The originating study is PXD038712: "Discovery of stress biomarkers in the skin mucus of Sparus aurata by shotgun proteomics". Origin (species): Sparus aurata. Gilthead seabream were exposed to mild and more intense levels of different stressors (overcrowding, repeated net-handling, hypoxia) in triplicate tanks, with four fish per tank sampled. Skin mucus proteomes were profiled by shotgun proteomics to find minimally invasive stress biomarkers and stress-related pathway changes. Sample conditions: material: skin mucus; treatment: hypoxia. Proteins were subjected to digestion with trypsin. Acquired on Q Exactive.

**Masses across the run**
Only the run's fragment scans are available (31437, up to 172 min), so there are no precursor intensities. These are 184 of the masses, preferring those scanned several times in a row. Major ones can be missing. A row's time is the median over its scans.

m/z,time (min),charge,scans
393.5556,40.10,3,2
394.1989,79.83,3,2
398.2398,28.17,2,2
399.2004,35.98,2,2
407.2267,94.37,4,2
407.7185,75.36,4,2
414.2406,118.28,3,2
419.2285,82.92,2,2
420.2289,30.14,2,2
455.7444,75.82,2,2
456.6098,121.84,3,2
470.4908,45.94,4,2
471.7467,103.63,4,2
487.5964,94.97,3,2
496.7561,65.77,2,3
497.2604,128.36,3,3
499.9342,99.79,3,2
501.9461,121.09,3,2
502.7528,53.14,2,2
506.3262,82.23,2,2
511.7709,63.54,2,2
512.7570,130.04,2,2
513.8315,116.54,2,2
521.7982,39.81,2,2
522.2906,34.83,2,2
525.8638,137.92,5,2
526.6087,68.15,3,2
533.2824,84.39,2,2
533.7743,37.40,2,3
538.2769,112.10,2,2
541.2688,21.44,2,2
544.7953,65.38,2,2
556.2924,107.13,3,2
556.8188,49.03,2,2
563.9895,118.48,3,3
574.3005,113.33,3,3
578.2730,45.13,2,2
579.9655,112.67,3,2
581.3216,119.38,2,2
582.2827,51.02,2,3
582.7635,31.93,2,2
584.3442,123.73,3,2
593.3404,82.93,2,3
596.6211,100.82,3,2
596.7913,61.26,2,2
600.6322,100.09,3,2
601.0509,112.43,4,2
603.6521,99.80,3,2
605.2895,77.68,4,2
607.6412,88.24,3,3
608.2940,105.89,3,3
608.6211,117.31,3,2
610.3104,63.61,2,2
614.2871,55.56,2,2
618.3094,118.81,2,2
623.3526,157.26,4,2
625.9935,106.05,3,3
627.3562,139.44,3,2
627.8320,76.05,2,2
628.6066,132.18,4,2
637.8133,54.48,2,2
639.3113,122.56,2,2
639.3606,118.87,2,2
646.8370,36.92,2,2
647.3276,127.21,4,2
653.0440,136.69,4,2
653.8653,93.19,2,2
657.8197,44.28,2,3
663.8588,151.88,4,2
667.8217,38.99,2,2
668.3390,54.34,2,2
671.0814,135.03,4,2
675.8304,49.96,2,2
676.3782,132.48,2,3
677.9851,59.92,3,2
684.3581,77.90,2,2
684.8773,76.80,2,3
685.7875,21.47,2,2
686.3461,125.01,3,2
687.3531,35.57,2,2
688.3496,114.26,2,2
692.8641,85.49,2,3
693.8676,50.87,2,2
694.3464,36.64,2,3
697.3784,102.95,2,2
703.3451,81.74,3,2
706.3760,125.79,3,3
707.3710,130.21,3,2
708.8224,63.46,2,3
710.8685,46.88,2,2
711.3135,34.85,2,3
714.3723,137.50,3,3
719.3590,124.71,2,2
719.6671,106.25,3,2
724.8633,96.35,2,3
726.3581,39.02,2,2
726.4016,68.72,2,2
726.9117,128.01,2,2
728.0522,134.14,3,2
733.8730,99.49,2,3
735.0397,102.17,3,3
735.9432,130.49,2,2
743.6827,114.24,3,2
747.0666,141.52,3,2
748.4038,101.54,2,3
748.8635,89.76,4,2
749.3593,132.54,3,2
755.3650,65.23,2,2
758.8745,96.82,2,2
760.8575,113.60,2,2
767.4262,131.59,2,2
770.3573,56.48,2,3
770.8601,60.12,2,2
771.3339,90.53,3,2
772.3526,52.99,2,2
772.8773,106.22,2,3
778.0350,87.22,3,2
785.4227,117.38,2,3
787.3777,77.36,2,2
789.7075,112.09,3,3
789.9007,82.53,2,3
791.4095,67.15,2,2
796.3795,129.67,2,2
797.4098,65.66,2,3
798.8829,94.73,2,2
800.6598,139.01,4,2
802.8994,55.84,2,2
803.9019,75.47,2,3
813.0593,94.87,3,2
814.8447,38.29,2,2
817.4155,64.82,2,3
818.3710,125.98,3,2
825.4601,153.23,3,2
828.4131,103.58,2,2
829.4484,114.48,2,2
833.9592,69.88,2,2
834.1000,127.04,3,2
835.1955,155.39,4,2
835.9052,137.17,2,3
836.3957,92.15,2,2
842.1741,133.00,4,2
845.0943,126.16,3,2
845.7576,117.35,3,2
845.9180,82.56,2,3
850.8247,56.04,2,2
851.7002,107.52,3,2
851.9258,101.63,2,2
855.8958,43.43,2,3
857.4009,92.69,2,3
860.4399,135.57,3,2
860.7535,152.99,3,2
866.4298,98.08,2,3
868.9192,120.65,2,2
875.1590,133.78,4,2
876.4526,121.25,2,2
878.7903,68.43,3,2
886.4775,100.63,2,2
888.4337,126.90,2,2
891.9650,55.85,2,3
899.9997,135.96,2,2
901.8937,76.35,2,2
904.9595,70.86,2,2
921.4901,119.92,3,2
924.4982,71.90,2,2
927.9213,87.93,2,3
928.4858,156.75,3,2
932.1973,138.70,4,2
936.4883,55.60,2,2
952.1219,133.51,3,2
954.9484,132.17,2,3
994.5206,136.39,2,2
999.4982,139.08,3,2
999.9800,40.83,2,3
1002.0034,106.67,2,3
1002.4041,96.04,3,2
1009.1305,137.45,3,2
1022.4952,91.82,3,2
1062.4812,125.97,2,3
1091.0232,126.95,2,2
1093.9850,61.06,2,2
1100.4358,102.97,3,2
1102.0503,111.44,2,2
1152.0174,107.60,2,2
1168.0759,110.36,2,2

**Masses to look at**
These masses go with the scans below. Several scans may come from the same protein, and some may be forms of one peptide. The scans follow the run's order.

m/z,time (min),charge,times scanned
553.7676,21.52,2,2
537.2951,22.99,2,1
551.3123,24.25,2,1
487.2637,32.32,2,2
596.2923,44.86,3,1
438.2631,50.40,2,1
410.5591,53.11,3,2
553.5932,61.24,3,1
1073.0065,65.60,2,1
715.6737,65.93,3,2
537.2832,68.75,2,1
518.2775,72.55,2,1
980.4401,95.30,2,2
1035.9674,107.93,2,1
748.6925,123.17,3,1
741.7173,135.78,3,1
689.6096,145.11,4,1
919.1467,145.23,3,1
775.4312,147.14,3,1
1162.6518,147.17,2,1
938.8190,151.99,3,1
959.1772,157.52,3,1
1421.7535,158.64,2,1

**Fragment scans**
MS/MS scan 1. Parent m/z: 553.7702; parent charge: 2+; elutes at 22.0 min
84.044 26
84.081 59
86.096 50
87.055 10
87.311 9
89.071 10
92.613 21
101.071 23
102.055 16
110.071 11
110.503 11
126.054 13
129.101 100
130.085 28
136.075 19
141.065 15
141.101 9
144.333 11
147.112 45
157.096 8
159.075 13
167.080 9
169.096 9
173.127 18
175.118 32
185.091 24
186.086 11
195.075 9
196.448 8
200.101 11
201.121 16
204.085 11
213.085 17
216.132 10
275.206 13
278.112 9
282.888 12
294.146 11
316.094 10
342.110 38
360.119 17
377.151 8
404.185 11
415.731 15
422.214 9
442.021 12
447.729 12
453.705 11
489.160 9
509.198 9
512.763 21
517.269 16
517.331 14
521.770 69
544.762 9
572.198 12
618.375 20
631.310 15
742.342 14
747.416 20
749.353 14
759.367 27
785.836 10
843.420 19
Match: [Gln->pyro-Glu]-QTM[Oxidation]ETELKK
Est. probability: 0.75
Protein: Desmoplakin b (LOC115591463, A0A671W225), if the peptide is right
Explained peaks:
m/z 84.044: a1
m/z 84.081: immonium K-NH3
m/z 86.096: immonium L/I
m/z 101.071: immonium Q
m/z 102.055: immonium E
m/z 129.101: y1-H2O
m/z 130.085: y1-NH3
m/z 147.112: y1
m/z 185.091: a2
m/z 195.075: b2-H2O
m/z 213.085: b2
m/z 275.206: y2
m/z 342.110: b3-H2O
m/z 360.119: b3
m/z 415.731: y7-CH4SO++
m/z 447.729: y7++
m/z 489.160: b4
m/z 517.331: y4
m/z 521.770: precursor-CH4SO++
m/z 544.762: precursor-H2O++
m/z 572.198: b5-H2O
m/z 618.375: y5
m/z 747.416: y6

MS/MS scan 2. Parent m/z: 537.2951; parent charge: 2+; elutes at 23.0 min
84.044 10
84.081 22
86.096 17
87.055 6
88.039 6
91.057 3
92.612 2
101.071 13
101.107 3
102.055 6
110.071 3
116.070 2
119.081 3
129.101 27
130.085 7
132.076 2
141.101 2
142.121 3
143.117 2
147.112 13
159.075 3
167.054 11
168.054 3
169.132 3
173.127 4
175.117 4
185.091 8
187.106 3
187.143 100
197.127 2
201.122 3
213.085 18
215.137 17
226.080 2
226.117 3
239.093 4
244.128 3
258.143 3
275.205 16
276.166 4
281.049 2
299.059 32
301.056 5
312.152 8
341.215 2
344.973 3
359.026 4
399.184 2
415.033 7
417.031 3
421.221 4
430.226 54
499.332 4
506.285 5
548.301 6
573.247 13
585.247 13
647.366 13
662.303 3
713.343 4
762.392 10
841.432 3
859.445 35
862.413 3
Match: TIPDVSADKK
Est. probability: 0.99
Protein: Desmoplakin b (LOC115591463, A0A671W225)
Explained peaks:
m/z 84.081: immonium K-NH3
m/z 86.096: immonium L/I
m/z 88.039: immonium D
m/z 101.107: immonium K
m/z 129.101: y1-H2O
m/z 130.085: y1-NH3
m/z 147.112: y1
m/z 159.075: int. SA
m/z 185.091: int. PD-CO
m/z 187.106: int. VS
m/z 187.143: a2
m/z 197.127: b2-H2O
m/z 213.085: int. PD
m/z 215.137: b2
m/z 244.128: int. DK
m/z 258.143: int. VSA
m/z 275.205: y2
m/z 312.152: int. PDV
m/z 399.184: int. PDVS
m/z 421.221: y8-H2O++
m/z 430.226: y8++
m/z 548.301: y5
m/z 585.247: int. PDVSAD
m/z 647.366: y6
m/z 762.392: y7
m/z 841.432: y8-H2O
m/z 859.445: y8

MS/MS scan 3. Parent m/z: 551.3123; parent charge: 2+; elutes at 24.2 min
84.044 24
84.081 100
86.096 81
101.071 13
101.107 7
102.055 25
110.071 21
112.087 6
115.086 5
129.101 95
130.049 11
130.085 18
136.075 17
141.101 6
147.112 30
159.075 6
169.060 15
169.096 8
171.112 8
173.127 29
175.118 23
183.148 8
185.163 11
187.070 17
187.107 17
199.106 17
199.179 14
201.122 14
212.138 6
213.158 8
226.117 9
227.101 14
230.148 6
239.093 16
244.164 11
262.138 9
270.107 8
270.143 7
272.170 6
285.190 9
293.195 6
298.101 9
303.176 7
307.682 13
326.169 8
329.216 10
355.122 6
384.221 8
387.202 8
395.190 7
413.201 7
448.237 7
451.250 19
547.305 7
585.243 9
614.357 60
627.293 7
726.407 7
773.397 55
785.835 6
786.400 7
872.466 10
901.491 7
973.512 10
Match: KTVPEVSVDK
Est. probability: 0.99
Protein: Desmoplakin b (LOC115591463, A0A671W225)
Explained peaks:
m/z 84.044: immonium E-H2O
m/z 84.081: immonium K-NH3
m/z 101.107: a1
m/z 102.055: immonium E
m/z 129.101: y1-H2O
m/z 130.085: y1-NH3
m/z 147.112: y1
m/z 212.138: b2-H2O
m/z 230.148: b2
m/z 262.138: y2
m/z 329.216: b3
m/z 387.202: y7++
m/z 448.237: y4
m/z 547.305: y5
m/z 773.397: y7
m/z 872.466: y8
m/z 973.512: y9

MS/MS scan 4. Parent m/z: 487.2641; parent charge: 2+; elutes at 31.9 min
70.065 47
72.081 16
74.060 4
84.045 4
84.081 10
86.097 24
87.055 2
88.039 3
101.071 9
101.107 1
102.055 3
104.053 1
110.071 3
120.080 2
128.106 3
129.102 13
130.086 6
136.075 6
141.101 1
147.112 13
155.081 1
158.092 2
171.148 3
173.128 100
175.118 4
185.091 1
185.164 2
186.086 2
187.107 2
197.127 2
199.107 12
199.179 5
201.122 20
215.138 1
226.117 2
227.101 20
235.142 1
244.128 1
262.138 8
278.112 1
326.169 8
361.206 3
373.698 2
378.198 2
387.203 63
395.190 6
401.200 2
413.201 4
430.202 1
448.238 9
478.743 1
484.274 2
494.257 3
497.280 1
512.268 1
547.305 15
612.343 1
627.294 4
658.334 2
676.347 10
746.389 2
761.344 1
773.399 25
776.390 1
Relative to scan 3, this peptide measures about 128.10 Da lighter. The peaks in common include scan 3's y1, y2, y4, y5, y7 and y7++. Moved by the same mass: that scan's b3 to 201.122 (b2 here).
Match: TVPEVSVDK
Est. probability: 0.99
Protein: Desmoplakin b (LOC115591463, A0A671W225)
Explained peaks:
m/z 70.065: immonium P
m/z 72.081: immonium V
m/z 74.060: a1
m/z 84.045: immonium E-H2O
m/z 84.081: immonium K-NH3
m/z 88.039: immonium D
m/z 101.107: immonium K
m/z 102.055: immonium E
m/z 129.102: y1-H2O
m/z 130.086: y1-NH3
m/z 147.112: y1
m/z 173.128: a2
m/z 187.107: int. VS
m/z 197.127: int. VP
m/z 199.107: int. PE-CO
m/z 201.122: b2
m/z 227.101: int. PE
m/z 244.128: y2-H2O
m/z 262.138: y2
m/z 326.169: int. VPE
m/z 361.206: y3
m/z 378.198: y7-H2O++
m/z 387.203: y7++
m/z 401.200: int. VSVD
m/z 413.201: int. PEVS
m/z 448.238: y4
m/z 478.743: precursor-NH3++
m/z 512.268: int. PEVSV
m/z 547.305: y5
m/z 627.294: int. PEVSVD
m/z 658.334: y6-H2O
m/z 676.347: y6
m/z 773.399: y7

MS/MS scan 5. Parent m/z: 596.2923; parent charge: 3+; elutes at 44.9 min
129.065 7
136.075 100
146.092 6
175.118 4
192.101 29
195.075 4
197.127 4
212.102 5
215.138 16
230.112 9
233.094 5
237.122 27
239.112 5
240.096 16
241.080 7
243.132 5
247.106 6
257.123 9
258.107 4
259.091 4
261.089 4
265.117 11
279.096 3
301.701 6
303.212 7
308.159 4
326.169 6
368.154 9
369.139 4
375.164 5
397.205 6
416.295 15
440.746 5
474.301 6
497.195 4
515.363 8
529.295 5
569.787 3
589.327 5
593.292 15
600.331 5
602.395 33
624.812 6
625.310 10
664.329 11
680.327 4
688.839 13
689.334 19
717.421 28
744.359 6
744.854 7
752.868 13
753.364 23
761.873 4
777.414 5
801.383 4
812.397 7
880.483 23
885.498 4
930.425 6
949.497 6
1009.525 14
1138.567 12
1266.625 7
Match: YTQQQEEYDSVLRK
Est. probability: 0.99
Protein: Desmoplakin b (LOC115591463, A0A671W225)
Explained peaks:
m/z 136.075: immonium Y
m/z 212.102: int. TQ-H2O
m/z 230.112: int. TQ
m/z 237.122: a2
m/z 240.096: int. QE-H2O
m/z 241.080: int. EE-H2O
m/z 247.106: b2-H2O
m/z 257.123: int. QQ
m/z 258.107: int. QE
m/z 259.091: int. EE
m/z 265.117: b2
m/z 279.096: int. YD
m/z 301.701: y5++
m/z 303.212: y2
m/z 375.164: b3-H2O
m/z 416.295: y3
m/z 440.746: y7++
m/z 515.363: y4
m/z 569.787: y9++
m/z 602.395: y5
m/z 624.812: y10-H2O++
m/z 688.839: y11-H2O++
m/z 689.334: y11-NH3++
m/z 717.421: y6
m/z 752.868: y12-H2O++
m/z 753.364: y12-NH3++
m/z 761.873: y12++
m/z 812.397: y13++
m/z 880.483: y7
m/z 1009.525: y8
m/z 1138.567: y9
m/z 1266.625: y10

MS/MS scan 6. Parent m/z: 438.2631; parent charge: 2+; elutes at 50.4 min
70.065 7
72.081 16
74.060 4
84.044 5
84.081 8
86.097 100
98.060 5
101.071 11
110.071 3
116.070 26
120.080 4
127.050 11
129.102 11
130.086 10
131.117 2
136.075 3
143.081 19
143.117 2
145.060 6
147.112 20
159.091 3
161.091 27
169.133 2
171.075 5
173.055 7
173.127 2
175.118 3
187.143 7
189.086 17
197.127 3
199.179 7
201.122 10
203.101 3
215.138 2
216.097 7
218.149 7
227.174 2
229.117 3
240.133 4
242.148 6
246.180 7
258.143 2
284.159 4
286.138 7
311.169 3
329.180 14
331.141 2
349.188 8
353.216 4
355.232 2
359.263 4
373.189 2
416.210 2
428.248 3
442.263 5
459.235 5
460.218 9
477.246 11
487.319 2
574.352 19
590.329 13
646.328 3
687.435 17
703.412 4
Match: STLSQLVK
Est. probability: 0.99
Protein: Desmoplakin b (LOC115591463, A0A671W225)
Explained peaks:
m/z 72.081: immonium V
m/z 74.060: immonium T
m/z 84.044: immonium Q-NH3
m/z 84.081: immonium K-NH3
m/z 86.097: immonium L/I
m/z 101.071: immonium Q
m/z 129.102: y1-H2O
m/z 130.086: y1-NH3
m/z 147.112: y1
m/z 161.091: a2
m/z 171.075: b2-H2O
m/z 173.127: int. LS-CO
m/z 187.143: int. TL-CO
m/z 189.086: b2
m/z 197.127: int. TL-H2O
m/z 201.122: int. LS
m/z 215.138: int. TL
m/z 216.097: int. SQ
m/z 242.148: int. QL
m/z 246.180: y2
m/z 284.159: b3-H2O
m/z 311.169: int. LSQ-H2O
m/z 329.180: int. LSQ
m/z 359.263: y3
m/z 428.248: int. SQLV
m/z 442.263: int. LSQL
m/z 487.319: y4
m/z 574.352: y5
m/z 687.435: y6
Another precursor seems to contribute: GDLIQMAK (2+, m/z 438.24): b2 173.055, y2 218.149, b3 286.138, y3 349.188, y4 477.246, y5 590.329, y6 703.412

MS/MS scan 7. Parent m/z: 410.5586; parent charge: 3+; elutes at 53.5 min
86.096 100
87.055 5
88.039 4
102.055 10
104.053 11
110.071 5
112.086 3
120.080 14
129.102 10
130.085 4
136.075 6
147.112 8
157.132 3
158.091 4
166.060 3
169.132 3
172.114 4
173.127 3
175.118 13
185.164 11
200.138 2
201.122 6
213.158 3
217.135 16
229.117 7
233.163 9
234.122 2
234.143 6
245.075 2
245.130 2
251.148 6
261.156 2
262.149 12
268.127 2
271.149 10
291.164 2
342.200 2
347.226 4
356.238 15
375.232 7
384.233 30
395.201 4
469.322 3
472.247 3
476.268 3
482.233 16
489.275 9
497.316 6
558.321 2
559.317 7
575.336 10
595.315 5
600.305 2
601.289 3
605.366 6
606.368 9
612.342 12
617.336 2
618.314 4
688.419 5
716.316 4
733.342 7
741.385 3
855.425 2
Match: RNLLDENLSR
Est. probability: 0.99
Protein: Desmoplakin b (LOC115591463, A0A671W225)
Explained peaks:
m/z 86.096: immonium L/I
m/z 87.055: immonium N
m/z 88.039: immonium D
m/z 102.055: immonium E
m/z 112.086: immonium R-NH3
m/z 158.091: y1-NH3
m/z 173.127: int. LS-CO
m/z 175.118: y1
m/z 201.122: int. LS
m/z 229.117: int. LD
m/z 245.075: int. DE
m/z 262.149: y2
m/z 271.149: b2
m/z 342.200: int. LLD
m/z 356.238: a3
m/z 375.232: y3
m/z 384.233: b3
m/z 469.322: a4
m/z 472.247: y4-NH3
m/z 489.275: y4
m/z 497.316: b4
m/z 595.315: b5-NH3
m/z 600.305: y5-H2O
m/z 601.289: y5-NH3
m/z 612.342: b5
m/z 618.314: y5
m/z 716.316: y6-NH3
m/z 733.342: y6
m/z 741.385: b6
m/z 855.425: b7

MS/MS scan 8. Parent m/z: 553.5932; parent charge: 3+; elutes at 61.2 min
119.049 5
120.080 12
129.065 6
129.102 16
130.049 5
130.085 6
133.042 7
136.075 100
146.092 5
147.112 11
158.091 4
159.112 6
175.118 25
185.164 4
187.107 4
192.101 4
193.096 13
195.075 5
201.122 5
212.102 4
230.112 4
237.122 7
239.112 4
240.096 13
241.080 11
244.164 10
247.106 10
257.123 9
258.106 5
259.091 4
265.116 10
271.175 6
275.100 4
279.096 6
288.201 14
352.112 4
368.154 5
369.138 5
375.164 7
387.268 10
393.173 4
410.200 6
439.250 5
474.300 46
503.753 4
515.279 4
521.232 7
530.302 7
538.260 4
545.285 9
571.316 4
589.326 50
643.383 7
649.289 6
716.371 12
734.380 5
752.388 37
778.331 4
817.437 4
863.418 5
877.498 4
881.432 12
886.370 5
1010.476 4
Compared with scan 5, this peptide measures about 128.10 Da lighter. The peaks in common include that scan's b2. Moved by the same mass: that scan's y2 to 175.118 (y1 here), y3 to 288.201 (y2 here), y4 to 387.268 (y3 here), y5 to 474.300 (y4 here), y6 to 589.326 (y5 here).
Match: YTQQQEEYDSVLR
Est. probability: 0.99
Protein: Desmoplakin b (LOC115591463, A0A671W225)
Explained peaks:
m/z 136.075: immonium Y
m/z 158.091: y1-NH3
m/z 159.112: int. SV-CO
m/z 175.118: y1
m/z 187.107: int. SV
m/z 212.102: int. TQ-H2O
m/z 230.112: int. TQ
m/z 237.122: a2
m/z 240.096: int. QE-H2O
m/z 241.080: int. EE-H2O
m/z 247.106: b2-H2O
m/z 257.123: int. QQ
m/z 258.106: int. QE
m/z 259.091: int. EE
m/z 265.116: b2
m/z 271.175: y2-NH3
m/z 279.096: int. YD
m/z 288.201: y2
m/z 375.164: b3-H2O
m/z 387.268: y3
m/z 393.173: b3
m/z 474.300: y4
m/z 521.232: b4
m/z 571.316: y5-H2O
m/z 589.326: y5
m/z 649.289: b5
m/z 734.380: y6-H2O
m/z 752.388: y6
m/z 778.331: b6
m/z 863.418: y7-H2O
m/z 881.432: y7
m/z 1010.476: y8

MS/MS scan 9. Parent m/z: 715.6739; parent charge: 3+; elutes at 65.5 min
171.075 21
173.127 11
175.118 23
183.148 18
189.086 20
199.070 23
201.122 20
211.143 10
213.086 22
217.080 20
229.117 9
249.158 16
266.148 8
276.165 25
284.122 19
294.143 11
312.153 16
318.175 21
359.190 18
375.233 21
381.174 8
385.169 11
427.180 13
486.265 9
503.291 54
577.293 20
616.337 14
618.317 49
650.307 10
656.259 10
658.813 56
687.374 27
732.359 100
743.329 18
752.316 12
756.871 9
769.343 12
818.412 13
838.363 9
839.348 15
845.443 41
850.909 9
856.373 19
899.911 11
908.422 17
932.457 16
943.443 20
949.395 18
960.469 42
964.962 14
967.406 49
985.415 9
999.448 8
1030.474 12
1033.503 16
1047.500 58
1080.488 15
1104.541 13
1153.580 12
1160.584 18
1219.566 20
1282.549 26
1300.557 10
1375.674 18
Match: ESLDSTHSQLSDLNDQVTR
Est. probability: 0.99
Protein: Desmoplakin b (LOC115591463, A0A671W225)
Explained peaks:
m/z 173.127: int. SL-CO
m/z 175.118: y1
m/z 189.086: a2
m/z 199.070: b2-H2O
m/z 201.122: int. SL
m/z 217.080: b2
m/z 229.117: int. LD
m/z 276.165: y2
m/z 312.153: b3-H2O
m/z 375.233: y3
m/z 427.180: b4-H2O
m/z 486.265: y4-NH3
m/z 503.291: y4
m/z 618.317: y5
m/z 732.359: y6
m/z 752.316: b7-H2O
m/z 756.871: y13++
m/z 839.348: b8-H2O
m/z 845.443: y7
m/z 850.909: y15++
m/z 899.911: y16-NH3++
m/z 908.422: y16++
m/z 943.443: y8-NH3
m/z 960.469: y8
m/z 964.962: y17++
m/z 967.406: b9-H2O
m/z 985.415: b9
m/z 1030.474: y9-NH3
m/z 1047.500: y9
m/z 1080.488: b10-H2O
m/z 1160.584: y10
m/z 1282.549: b12-H2O
m/z 1300.557: b12
m/z 1375.674: y12
Another precursor seems to contribute: IPDATNMAANIGNK (2+, m/z 715.36): b2 211.143, y3 318.175, y6 616.337, y7 687.374, y8 818.412, y9 932.457, b10 999.448, y10 1033.503, y11 1104.541, y12 1219.566

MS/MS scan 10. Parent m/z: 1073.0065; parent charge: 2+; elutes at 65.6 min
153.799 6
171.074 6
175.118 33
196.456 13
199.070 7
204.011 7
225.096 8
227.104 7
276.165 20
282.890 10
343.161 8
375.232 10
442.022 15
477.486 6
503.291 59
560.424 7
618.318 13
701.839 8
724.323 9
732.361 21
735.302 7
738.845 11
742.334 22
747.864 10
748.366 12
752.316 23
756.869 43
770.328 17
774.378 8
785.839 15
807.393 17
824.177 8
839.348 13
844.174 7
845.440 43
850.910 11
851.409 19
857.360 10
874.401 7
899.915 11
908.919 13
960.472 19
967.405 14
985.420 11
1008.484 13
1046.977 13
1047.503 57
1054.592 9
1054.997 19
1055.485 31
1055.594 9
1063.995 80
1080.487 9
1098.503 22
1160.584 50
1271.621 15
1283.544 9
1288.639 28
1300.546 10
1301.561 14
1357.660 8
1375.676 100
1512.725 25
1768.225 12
The same neutral mass as scan 9, at another charge and at about the same time. The peaks in common include scan 9's y6, y7, y8, y9, y10, y12, y13++ and y15++.
Match: ESLDSTHSQLSDLNDQVTR
Est. probability: 0.99
Protein: Desmoplakin b (LOC115591463, A0A671W225)
Explained peaks:
m/z 175.118: y1
m/z 199.070: b2-H2O
m/z 225.096: int. HS
m/z 276.165: y2
m/z 343.161: int. DLN
m/z 375.232: y3
m/z 503.291: y4
m/z 618.318: y5
m/z 732.361: y6
m/z 742.334: a7
m/z 747.864: y13-H2O++
m/z 748.366: y13-H2O++ 13C
m/z 752.316: b7-H2O
m/z 756.869: y13++
m/z 770.328: b7
m/z 807.393: y14++
m/z 839.348: b8-H2O
m/z 845.440: y7
m/z 850.910: y15++
m/z 851.409: y15++ 13C
m/z 857.360: b8
m/z 899.915: y16-NH3++
m/z 960.472: y8
m/z 967.405: b9-H2O
m/z 985.420: b9
m/z 1008.484: y18++
m/z 1047.503: y9
m/z 1063.995: precursor-H2O++
m/z 1080.487: b10-H2O
m/z 1098.503: b10
m/z 1160.584: y10
m/z 1271.621: y11-NH3
m/z 1283.544: b12-NH3
m/z 1288.639: y11
m/z 1357.660: y12-H2O
m/z 1375.676: y12
m/z 1512.725: y13

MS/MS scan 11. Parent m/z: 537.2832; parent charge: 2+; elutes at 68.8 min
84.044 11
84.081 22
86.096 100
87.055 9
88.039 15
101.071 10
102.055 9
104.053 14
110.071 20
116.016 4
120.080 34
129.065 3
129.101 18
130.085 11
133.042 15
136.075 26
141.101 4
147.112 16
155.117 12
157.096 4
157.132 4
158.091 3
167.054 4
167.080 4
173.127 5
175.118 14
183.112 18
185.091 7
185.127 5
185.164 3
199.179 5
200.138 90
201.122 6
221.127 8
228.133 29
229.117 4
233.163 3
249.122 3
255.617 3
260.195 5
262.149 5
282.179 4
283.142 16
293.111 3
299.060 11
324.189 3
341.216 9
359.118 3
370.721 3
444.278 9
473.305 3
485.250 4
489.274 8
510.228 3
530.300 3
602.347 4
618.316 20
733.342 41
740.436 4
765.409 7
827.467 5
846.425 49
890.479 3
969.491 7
Relative to scan 7, this peptide measures about 156.10 Da lighter. Recurring here: that scan's y1, y2, y4, y5 and y6. Shifted by that mass: that scan's b3 to 228.133 (b2 here), b4 to 341.216 (b3 here).
Match: NLLDENLSR
Est. probability: 0.99
Protein: Desmoplakin b (LOC115591463, A0A671W225)
Explained peaks:
m/z 84.044: immonium E-H2O
m/z 86.096: immonium L/I
m/z 87.055: a1
m/z 88.039: immonium D
m/z 102.055: immonium E
m/z 158.091: y1-NH3
m/z 173.127: int. LS-CO
m/z 175.118: y1
m/z 183.112: int. LS-H2O
m/z 200.138: a2
m/z 201.122: int. LS
m/z 228.133: b2
m/z 229.117: int. LD
m/z 262.149: y2
m/z 324.189: b3-NH3
m/z 341.216: b3
m/z 359.118: int. DEN
m/z 489.274: y4
m/z 618.316: y5
m/z 733.342: y6
m/z 846.425: y7

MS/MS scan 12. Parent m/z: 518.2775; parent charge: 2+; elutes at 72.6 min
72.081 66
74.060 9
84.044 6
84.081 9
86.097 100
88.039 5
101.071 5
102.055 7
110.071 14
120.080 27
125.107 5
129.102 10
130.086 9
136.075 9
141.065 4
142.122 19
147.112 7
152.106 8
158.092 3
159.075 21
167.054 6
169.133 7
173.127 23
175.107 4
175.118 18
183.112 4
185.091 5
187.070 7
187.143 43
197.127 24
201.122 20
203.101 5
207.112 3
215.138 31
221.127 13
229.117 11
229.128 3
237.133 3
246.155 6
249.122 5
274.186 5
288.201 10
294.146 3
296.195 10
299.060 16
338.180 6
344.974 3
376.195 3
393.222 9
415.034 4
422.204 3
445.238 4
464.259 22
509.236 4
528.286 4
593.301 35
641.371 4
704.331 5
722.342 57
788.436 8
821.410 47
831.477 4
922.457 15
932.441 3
Match: LTVEEAFAR
Est. probability: 0.99
Protein: Desmoplakin b (LOC115591463, A0A671W225)
Explained peaks:
m/z 72.081: immonium V
m/z 74.060: immonium T
m/z 84.044: immonium E-H2O
m/z 86.097: immonium L/I
m/z 102.055: immonium E
m/z 120.080: immonium F
m/z 158.092: y1-NH3
m/z 173.127: int. TV-CO
m/z 175.118: y1
m/z 183.112: int. TV-H2O
m/z 187.143: a2
m/z 197.127: b2-H2O
m/z 201.122: int. TV
m/z 215.138: b2
m/z 229.117: int. VE
m/z 229.128: y2-NH3
m/z 246.155: y2
m/z 296.195: b3-H2O
m/z 376.195: y3-NH3
m/z 393.222: y3
m/z 464.259: y4
m/z 593.301: y5
m/z 704.331: y6-H2O
m/z 722.342: y6
m/z 821.410: y7
m/z 922.457: y8

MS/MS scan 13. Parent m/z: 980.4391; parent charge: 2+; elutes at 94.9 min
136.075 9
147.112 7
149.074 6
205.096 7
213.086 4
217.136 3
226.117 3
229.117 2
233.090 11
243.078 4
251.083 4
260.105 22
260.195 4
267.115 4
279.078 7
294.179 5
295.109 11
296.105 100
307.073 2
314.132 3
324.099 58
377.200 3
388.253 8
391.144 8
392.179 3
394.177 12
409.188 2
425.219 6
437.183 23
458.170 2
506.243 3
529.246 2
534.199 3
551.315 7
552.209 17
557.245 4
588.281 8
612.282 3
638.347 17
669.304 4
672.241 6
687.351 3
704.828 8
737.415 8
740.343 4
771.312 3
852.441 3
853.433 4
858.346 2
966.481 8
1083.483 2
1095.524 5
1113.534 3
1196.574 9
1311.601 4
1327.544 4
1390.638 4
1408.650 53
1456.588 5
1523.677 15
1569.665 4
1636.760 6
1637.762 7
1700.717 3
Match: C[Carbamidomethyl]YLDPDTENDVSYGALK
Est. probability: 0.99
Protein: Desmoplakin b (LOC115591463, A0A671W225)
Explained peaks:
m/z 136.075: immonium Y
m/z 147.112: y1
m/z 213.086: int. DP
m/z 229.117: int. LD
m/z 260.195: y2
m/z 296.105: a2
m/z 314.132: int. PDT
m/z 324.099: b2
m/z 388.253: y4
m/z 392.179: int. YLD
m/z 409.188: a3
m/z 437.183: b3
m/z 534.199: b4-H2O
m/z 551.315: y5
m/z 552.209: b4
m/z 638.347: y6
m/z 672.241: int. PDTEND
m/z 704.828: y13++
m/z 737.415: y7
m/z 852.441: y8
m/z 966.481: y9
m/z 1095.524: y10
m/z 1196.574: y11
m/z 1311.601: y12
m/z 1390.638: y13-H2O
m/z 1408.650: y13
m/z 1523.677: y14
m/z 1636.760: y15
m/z 1637.762: y15 13C

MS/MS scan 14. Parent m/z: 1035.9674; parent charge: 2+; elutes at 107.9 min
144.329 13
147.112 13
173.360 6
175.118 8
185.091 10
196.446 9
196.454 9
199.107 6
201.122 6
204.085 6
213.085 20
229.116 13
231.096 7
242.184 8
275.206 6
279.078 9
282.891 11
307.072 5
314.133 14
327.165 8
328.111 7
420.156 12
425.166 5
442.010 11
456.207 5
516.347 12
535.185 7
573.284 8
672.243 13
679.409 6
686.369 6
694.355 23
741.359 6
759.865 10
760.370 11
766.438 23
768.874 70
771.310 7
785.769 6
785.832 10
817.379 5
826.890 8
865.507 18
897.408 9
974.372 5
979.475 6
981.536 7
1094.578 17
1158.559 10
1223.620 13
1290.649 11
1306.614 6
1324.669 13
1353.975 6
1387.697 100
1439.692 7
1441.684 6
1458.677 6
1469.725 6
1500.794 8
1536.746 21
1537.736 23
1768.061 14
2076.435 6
Match: C[Pyro-carbamidomethyl]YLDPDTENDVSYGALKK
Est. probability: 0.75
Protein: Desmoplakin b (LOC115591463, A0A671W225), if the peptide is right
Explained peaks:
m/z 147.112: y1
m/z 275.206: y2
m/z 279.078: a2
m/z 307.072: b2
m/z 314.133: int. PDT
m/z 328.111: int. DPD
m/z 420.156: b3
m/z 516.347: y5
m/z 535.185: b4
m/z 672.243: int. PDTEND
m/z 679.409: y6
m/z 759.865: y14-H2O++
m/z 760.370: y14-H2O++ 13C
m/z 766.438: y7
m/z 768.874: y14++
m/z 817.379: y15-H2O++
m/z 865.507: y8
m/z 1094.578: y10
m/z 1223.620: y11
m/z 1324.669: y12
m/z 1439.692: y13
m/z 1536.746: y14

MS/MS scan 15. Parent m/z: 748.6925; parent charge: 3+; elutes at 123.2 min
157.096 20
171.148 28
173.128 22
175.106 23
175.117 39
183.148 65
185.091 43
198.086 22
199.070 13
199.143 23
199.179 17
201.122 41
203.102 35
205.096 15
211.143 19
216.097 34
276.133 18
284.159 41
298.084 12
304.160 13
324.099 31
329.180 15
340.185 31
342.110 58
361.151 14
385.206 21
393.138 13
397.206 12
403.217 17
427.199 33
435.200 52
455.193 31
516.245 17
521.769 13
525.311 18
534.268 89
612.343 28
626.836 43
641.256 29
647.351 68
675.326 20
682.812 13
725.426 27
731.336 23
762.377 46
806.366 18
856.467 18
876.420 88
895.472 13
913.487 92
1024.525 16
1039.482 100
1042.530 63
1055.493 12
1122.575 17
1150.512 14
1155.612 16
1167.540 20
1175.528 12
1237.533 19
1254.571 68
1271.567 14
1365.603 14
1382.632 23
Match: TTVTMQSIQSQYNDIVMER
Est. probability: 0.99
Protein: Desmoplakin b (LOC115591463, A0A671W225)
Explained peaks:
m/z 173.128: int. TV-CO
m/z 175.106: a2
m/z 175.117: y1
m/z 185.091: b2-H2O
m/z 198.086: int. QS-H2O
m/z 201.122: int. TV
m/z 203.102: b2
m/z 216.097: int. QS
m/z 284.159: b3-H2O
m/z 304.160: y2
m/z 329.180: int. QSI
m/z 361.151: int. TMQ
m/z 385.206: b4-H2O
m/z 393.138: int. YND
m/z 403.217: b4
m/z 435.200: y3
m/z 516.245: b5-H2O
m/z 534.268: y4
m/z 647.351: y5
m/z 682.812: y11-H2O++
m/z 731.336: b7-H2O
m/z 762.377: y6
m/z 876.420: y7
m/z 1039.482: y8
m/z 1150.512: y9-NH3
m/z 1167.540: y9
m/z 1254.571: y10
m/z 1365.603: y11-NH3
m/z 1382.632: y11

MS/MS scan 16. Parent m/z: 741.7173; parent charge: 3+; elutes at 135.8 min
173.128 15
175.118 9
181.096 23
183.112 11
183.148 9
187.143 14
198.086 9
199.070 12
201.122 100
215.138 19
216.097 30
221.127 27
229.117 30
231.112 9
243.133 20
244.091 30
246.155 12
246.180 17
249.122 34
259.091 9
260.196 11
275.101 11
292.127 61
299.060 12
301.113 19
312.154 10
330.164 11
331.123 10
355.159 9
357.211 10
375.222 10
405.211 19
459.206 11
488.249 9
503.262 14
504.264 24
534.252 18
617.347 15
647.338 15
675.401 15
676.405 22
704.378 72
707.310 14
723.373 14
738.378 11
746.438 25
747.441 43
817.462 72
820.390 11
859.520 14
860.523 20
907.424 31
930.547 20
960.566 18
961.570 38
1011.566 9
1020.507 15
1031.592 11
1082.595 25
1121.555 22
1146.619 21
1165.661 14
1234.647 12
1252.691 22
Match: YQLELSQSQDTLLSIEEVK
Est. probability: 0.99
Protein: Desmoplakin b (LOC115591463, A0A671W225)
Explained peaks:
m/z 246.180: y2
m/z 275.101: b2-NH3
m/z 292.127: b2
m/z 312.154: int. ELS-H2O
m/z 330.164: int. ELS
m/z 331.123: int. SQD
m/z 357.211: y3-H2O
m/z 375.222: y3
m/z 405.211: b3
m/z 459.206: int. SIEE
m/z 504.264: y4
m/z 534.252: b4
m/z 617.347: y5
m/z 647.338: b5
m/z 704.378: y6
m/z 817.462: y7
m/z 930.547: y8
m/z 1031.592: y9
m/z 1146.619: y10

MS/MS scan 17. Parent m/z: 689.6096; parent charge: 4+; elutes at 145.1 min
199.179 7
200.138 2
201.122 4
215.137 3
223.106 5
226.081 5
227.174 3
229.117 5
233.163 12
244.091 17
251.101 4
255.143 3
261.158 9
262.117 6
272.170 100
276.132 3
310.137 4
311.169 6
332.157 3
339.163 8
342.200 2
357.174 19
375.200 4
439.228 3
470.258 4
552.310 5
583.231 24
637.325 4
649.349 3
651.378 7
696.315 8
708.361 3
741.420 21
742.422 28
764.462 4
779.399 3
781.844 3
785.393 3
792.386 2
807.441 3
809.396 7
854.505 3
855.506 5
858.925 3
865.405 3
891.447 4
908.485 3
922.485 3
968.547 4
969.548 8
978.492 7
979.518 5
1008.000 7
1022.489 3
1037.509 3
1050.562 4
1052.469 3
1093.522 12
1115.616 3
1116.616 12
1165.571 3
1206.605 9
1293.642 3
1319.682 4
Match: ENLLPPDSADLLLDAQAATGHIIDPR
Est. probability: 0.90
Protein: Desmoplakin b (LOC115591463, A0A671W225)
Explained peaks:
m/z 226.081: b2-H2O
m/z 244.091: b2
m/z 255.143: y2-NH3
m/z 272.170: y2
m/z 310.137: int. PPD
m/z 339.163: b3-H2O
m/z 342.200: int. DLL
m/z 357.174: b3
m/z 470.258: b4
m/z 583.231: int. PPDSAD
m/z 807.441: y7
m/z 908.485: y8
m/z 979.518: y9
m/z 1050.562: y10
m/z 1165.571: b11

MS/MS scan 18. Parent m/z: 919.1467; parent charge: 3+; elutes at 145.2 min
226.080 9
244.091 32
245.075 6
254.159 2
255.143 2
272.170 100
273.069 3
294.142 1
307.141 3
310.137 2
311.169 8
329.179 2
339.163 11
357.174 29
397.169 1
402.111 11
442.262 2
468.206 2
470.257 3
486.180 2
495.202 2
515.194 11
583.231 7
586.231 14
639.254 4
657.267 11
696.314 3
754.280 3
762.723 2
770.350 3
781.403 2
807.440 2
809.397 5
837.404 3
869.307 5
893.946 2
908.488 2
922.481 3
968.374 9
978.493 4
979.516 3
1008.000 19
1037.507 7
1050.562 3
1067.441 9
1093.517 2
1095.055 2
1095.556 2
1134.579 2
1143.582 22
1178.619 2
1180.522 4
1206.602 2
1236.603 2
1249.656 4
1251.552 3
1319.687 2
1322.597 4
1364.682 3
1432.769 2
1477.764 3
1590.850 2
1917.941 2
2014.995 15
Same neutral mass as scan 17, at another charge and at about the same time. The peaks in common include scan 17's b2, b3, b4, y2, y7, y8, y9 and y10.
Match: ENLLPPDSADLLLDAQAATGHIIDPR
Est. probability: 0.99
Protein: Desmoplakin b (LOC115591463, A0A671W225)
Explained peaks:
m/z 226.080: b2-H2O
m/z 244.091: b2
m/z 254.159: y2-H2O
m/z 255.143: y2-NH3
m/z 272.170: y2
m/z 310.137: int. PPD
m/z 329.179: a3
m/z 339.163: b3-H2O
m/z 357.174: b3
m/z 397.169: int. PPDS
m/z 442.262: a4
m/z 468.206: int. PPDSA
m/z 470.257: b4
m/z 486.180: int. PDSAD
m/z 583.231: int. PPDSAD
m/z 807.440: y7
m/z 908.488: y8
m/z 979.516: y9
m/z 1050.562: y10
m/z 1095.055: y21++
m/z 1095.556: y21++ 13C
m/z 1134.579: y22-H2O++
m/z 1143.582: y22++
m/z 1178.619: y11
m/z 1249.656: y12
m/z 1364.682: y13
m/z 1477.764: y14
m/z 1590.850: y15

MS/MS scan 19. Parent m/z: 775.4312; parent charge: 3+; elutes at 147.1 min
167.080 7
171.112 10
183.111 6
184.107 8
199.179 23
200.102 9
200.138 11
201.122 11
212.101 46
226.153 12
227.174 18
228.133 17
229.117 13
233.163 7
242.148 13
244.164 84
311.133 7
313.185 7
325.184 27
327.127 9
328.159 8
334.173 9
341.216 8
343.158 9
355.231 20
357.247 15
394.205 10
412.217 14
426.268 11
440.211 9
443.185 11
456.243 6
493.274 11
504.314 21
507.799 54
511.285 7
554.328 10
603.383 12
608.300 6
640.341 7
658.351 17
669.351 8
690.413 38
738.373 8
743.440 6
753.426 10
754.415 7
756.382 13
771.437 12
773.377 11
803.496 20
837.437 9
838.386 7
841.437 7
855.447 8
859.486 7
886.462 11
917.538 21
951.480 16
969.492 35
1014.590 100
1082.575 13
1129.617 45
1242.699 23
Match: LLQAQDSVGGILDPNLSVFLPK
Est. probability: 0.99
Protein: Desmoplakin b (LOC115591463, A0A671W225)
Explained peaks:
m/z 171.112: int. GI
m/z 183.111: int. LS-H2O
m/z 184.107: int. PN-CO
m/z 199.179: a2
m/z 200.102: int. QA
m/z 200.138: int. NL-CO
m/z 201.122: int. LS
m/z 212.101: int. PN
m/z 226.153: y2-H2O
m/z 227.174: b2
m/z 228.133: int. NL
m/z 229.117: int. LD
m/z 242.148: int. LQ
m/z 244.164: y2
m/z 313.185: int. LQA
m/z 325.184: int. PNL
m/z 327.127: int. DPN
m/z 328.159: int. QAQ
m/z 334.173: int. SVF
m/z 341.216: int. GGIL
m/z 355.231: b3
m/z 357.247: y3
m/z 412.217: int. PNLS
m/z 426.268: b4
m/z 440.211: int. LDPN
m/z 443.185: int. QAQD
m/z 504.314: y4
m/z 507.799: y9++
m/z 511.285: int. PNLSV
m/z 554.328: b5
m/z 603.383: y5
m/z 658.351: int. PNLSVF
m/z 669.351: b6
m/z 690.413: y6
m/z 738.373: b7-H2O
m/z 756.382: b7
m/z 803.496: y7
m/z 837.437: b8-H2O
m/z 855.447: b8
m/z 917.538: y8
m/z 951.480: b10-H2O
m/z 969.492: b10
m/z 1014.590: y9
m/z 1082.575: b11
m/z 1129.617: y10
m/z 1242.699: y11

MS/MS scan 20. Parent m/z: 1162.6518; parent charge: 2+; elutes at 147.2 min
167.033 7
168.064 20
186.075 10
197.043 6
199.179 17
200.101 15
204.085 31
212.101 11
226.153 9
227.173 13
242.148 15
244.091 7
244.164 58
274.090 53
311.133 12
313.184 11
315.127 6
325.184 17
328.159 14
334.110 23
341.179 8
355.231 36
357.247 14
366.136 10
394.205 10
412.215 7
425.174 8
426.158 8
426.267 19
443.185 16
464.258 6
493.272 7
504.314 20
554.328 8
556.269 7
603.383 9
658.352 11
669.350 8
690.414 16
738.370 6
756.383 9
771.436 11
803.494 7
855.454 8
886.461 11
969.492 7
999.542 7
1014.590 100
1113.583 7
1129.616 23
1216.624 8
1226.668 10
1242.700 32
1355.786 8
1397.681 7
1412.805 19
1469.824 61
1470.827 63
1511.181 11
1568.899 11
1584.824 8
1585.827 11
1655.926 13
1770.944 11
Same neutral mass as scan 19, in a different charge state and at about the same time. Recurring here: that scan's y3, y4, y5, y6, y7, y9, y10 and y11.
Match: LLQAQDSVGGILDPNLSVFLPK
Est. probability: 0.99
Protein: Desmoplakin b (LOC115591463, A0A671W225)
Explained peaks:
m/z 199.179: a2
m/z 200.101: int. QA
m/z 212.101: int. PN
m/z 226.153: y2-H2O
m/z 227.173: b2
m/z 242.148: int. LQ
m/z 244.091: int. QD
m/z 244.164: y2
m/z 313.184: int. LQA
m/z 315.127: int. AQD
m/z 325.184: int. PNL
m/z 328.159: int. QAQ
m/z 355.231: b3
m/z 357.247: y3
m/z 412.215: int. PNLS
m/z 426.267: b4
m/z 443.185: int. QAQD
m/z 504.314: y4
m/z 554.328: b5
m/z 603.383: y5
m/z 658.352: int. PNLSVF
m/z 669.350: b6
m/z 690.414: y6
m/z 738.370: b7-H2O
m/z 756.383: b7
m/z 803.494: y7
m/z 855.454: b8
m/z 969.492: b10
m/z 1014.590: y9
m/z 1129.616: y10
m/z 1242.700: y11
m/z 1355.786: y12
m/z 1412.805: y13
m/z 1469.824: y14
m/z 1470.827: y14 13C
m/z 1568.899: y15
m/z 1655.926: y16
m/z 1770.944: y17

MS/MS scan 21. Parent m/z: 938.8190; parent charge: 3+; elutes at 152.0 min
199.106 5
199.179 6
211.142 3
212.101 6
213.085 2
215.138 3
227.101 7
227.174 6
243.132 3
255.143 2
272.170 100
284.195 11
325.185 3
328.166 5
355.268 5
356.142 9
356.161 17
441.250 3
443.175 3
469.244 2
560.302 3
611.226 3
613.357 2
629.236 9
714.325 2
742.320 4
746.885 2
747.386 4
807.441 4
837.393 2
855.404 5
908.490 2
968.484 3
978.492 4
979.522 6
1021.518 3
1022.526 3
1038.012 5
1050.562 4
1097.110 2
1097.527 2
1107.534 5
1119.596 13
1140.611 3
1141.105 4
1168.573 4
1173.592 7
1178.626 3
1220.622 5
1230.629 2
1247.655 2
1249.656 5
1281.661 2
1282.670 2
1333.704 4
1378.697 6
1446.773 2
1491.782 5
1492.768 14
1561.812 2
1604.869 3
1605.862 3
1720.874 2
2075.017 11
Match: [Gln->pyro-Glu]-QMLLPEESADLLLEAQAATGHIIDPR
Est. probability: 0.99
Protein: Desmoplakin b (LOC115591463, A0A671W225)
Explained peaks:
m/z 199.106: int. PE-CO
m/z 199.179: int. LL-CO
m/z 211.142: int. LP
m/z 213.085: int. DP
m/z 215.138: int. LE-CO
m/z 227.101: int. PE
m/z 227.174: int. LL
m/z 243.132: int. LE
m/z 255.143: y2-NH3
m/z 272.170: y2
m/z 328.166: a3
m/z 356.142: int. PEE
m/z 356.161: b3
m/z 441.250: a4
m/z 443.175: int. PEES
m/z 469.244: b4
m/z 613.357: y5
m/z 629.236: int. PEESAD
m/z 807.441: y7
m/z 908.490: y8
m/z 979.522: y9
m/z 1050.562: y10
m/z 1173.592: y22++
m/z 1178.626: y11
m/z 1249.656: y12
m/z 1378.697: y13
m/z 1491.782: y14
m/z 1604.869: y15
m/z 1605.862: y15 13C

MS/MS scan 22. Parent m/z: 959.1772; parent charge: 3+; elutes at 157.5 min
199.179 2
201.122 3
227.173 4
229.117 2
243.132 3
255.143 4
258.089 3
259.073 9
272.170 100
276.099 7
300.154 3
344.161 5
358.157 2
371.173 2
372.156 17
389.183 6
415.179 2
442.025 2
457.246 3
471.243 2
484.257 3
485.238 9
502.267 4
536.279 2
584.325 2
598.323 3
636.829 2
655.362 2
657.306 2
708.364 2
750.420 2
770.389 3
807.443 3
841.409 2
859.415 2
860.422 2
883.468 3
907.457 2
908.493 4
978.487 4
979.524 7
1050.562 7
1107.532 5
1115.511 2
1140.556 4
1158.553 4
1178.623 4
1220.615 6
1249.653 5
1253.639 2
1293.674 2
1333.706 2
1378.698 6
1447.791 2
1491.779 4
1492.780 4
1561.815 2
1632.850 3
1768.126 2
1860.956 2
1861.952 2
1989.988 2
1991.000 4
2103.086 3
Match: QM[Oxidation]LLLEDIADLLLEAQAATGHIIDPR
Est. probability: 0.99
Protein: Desmoplakin b (LOC115591463, A0A671W225)
Explained peaks:
m/z 199.179: int. LL-CO
m/z 201.122: int. DI-CO
m/z 227.173: int. LL
m/z 229.117: int. DI
m/z 243.132: int. LE
m/z 255.143: y2-NH3
m/z 258.089: b2-H2O
m/z 259.073: b2-NH3
m/z 272.170: y2
m/z 276.099: b2
m/z 300.154: int. DIA
m/z 358.157: int. LED
m/z 371.173: b3-H2O
m/z 372.156: b3-NH3
m/z 389.183: b3
m/z 415.179: int. DIAD
m/z 471.243: int. LLED
m/z 484.257: b4-H2O
m/z 485.238: b4-NH3
m/z 502.267: b4
m/z 598.323: b5-NH3
m/z 750.420: y6
m/z 807.443: y7
m/z 841.409: b7-H2O
m/z 859.415: b7
m/z 860.422: b7 13C
m/z 908.493: y8
m/z 979.524: y9
m/z 1050.562: y10
m/z 1140.556: b10-H2O
m/z 1158.553: b10
m/z 1178.623: y11
m/z 1249.653: y12
m/z 1253.639: b11-H2O
m/z 1293.674: b24-H2O++
m/z 1378.698: y13
m/z 1491.779: y14
m/z 1492.780: y14 13C

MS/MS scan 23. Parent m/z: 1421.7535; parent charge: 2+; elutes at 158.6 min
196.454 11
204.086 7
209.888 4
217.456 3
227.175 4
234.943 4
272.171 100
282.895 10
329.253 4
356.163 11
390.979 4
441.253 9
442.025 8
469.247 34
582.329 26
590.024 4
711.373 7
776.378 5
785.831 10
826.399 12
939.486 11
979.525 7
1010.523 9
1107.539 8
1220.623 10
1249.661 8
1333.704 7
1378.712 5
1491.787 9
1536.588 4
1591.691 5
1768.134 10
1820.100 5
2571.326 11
Relative to scan 22, the neutral mass is about 33.02 Da lighter. The peaks in common include scan 22's y2, y9, y12, y13 and y14. Moved by the same mass: that scan's b3 to 356.163, b4 to 469.247, b7 to 826.399.
Match: [Gln->pyro-Glu]-QMLLLEDIADLLLEAQAATGHIIDPR
Est. probability: 0.90
Protein: Desmoplakin b (LOC115591463, A0A671W225)
Explained peaks:
m/z 227.175: int. LL
m/z 272.171: y2
m/z 356.163: b3
m/z 441.253: a4
m/z 469.247: b4
m/z 582.329: b5
m/z 711.373: b6
m/z 826.399: b7
m/z 939.486: b8
m/z 979.525: y9
m/z 1010.523: b9
m/z 1107.539: b10-H2O
m/z 1220.623: b11-H2O
m/z 1249.661: y12
m/z 1333.704: b12-H2O
m/z 1378.712: y13
m/z 1491.787: y14
m/z 2571.326: b24

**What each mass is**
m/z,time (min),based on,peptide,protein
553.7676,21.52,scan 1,[Gln->pyro-Glu]-QTM[Oxidation]ETELKK (uncertain),"Desmoplakin b (A0A671W225), if the peptide is right"
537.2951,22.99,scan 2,TIPDVSADKK,Desmoplakin b (A0A671W225)
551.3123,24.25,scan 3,KTVPEVSVDK,Desmoplakin b (A0A671W225)
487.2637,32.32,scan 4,TVPEVSVDK,Desmoplakin b (A0A671W225)
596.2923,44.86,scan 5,YTQQQEEYDSVLRK,Desmoplakin b (A0A671W225)
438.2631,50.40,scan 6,STLSQLVK,Desmoplakin b (A0A671W225)
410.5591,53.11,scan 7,RNLLDENLSR,Desmoplakin b (A0A671W225)
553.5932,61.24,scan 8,YTQQQEEYDSVLR,Desmoplakin b (A0A671W225)
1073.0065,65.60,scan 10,ESLDSTHSQLSDLNDQVTR,Desmoplakin b (A0A671W225)
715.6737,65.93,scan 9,ESLDSTHSQLSDLNDQVTR,Desmoplakin b (A0A671W225)
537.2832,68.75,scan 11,NLLDENLSR,Desmoplakin b (A0A671W225)
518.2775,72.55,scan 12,LTVEEAFAR,Desmoplakin b (A0A671W225)
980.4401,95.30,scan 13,C[Carbamidomethyl]YLDPDTENDVSYGALK,Desmoplakin b (A0A671W225)
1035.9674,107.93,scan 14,C[Pyro-carbamidomethyl]YLDPDTENDVSYGALKK (uncertain),"Desmoplakin b (A0A671W225), if the peptide is right"
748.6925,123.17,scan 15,TTVTMQSIQSQYNDIVMER,Desmoplakin b (A0A671W225)
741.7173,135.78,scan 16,YQLELSQSQDTLLSIEEVK,Desmoplakin b (A0A671W225)
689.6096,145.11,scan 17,ENLLPPDSADLLLDAQAATGHIIDPR,Desmoplakin b (A0A671W225)
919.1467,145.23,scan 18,ENLLPPDSADLLLDAQAATGHIIDPR,Desmoplakin b (A0A671W225)
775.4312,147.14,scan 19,LLQAQDSVGGILDPNLSVFLPK,Desmoplakin b (A0A671W225)
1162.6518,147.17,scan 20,LLQAQDSVGGILDPNLSVFLPK,Desmoplakin b (A0A671W225)
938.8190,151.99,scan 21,[Gln->pyro-Glu]-QMLLPEESADLLLEAQAATGHIIDPR,Desmoplakin b (A0A671W225)
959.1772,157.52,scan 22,QM[Oxidation]LLLEDIADLLLEAQAATGHIIDPR,Desmoplakin b (A0A671W225)
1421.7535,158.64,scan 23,[Gln->pyro-Glu]-QMLLLEDIADLLLEAQAATGHIIDPR,Desmoplakin b (A0A671W225)

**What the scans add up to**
- Scans 2, 3, 4, 5, 6, 7, 8, 9, 10, 11, 12, 13, 15, 16, 17, 18, 19, 20, 21, 22 and 23: 17 peptides of Desmoplakin b (LOC115591463, A0A671W225). These scans cover residues 1160-1178, 1190-1208, 1227-1240, 1290-1308, 1469-1476, 1480-1489, 1527-1552, 1732-1741, 1770-1795, 1857-1878, 1901-1917, 2013-2038, 2043-2051 and 2127-2136 of its 4676 residues. Scans 1 and 14 may belong here too.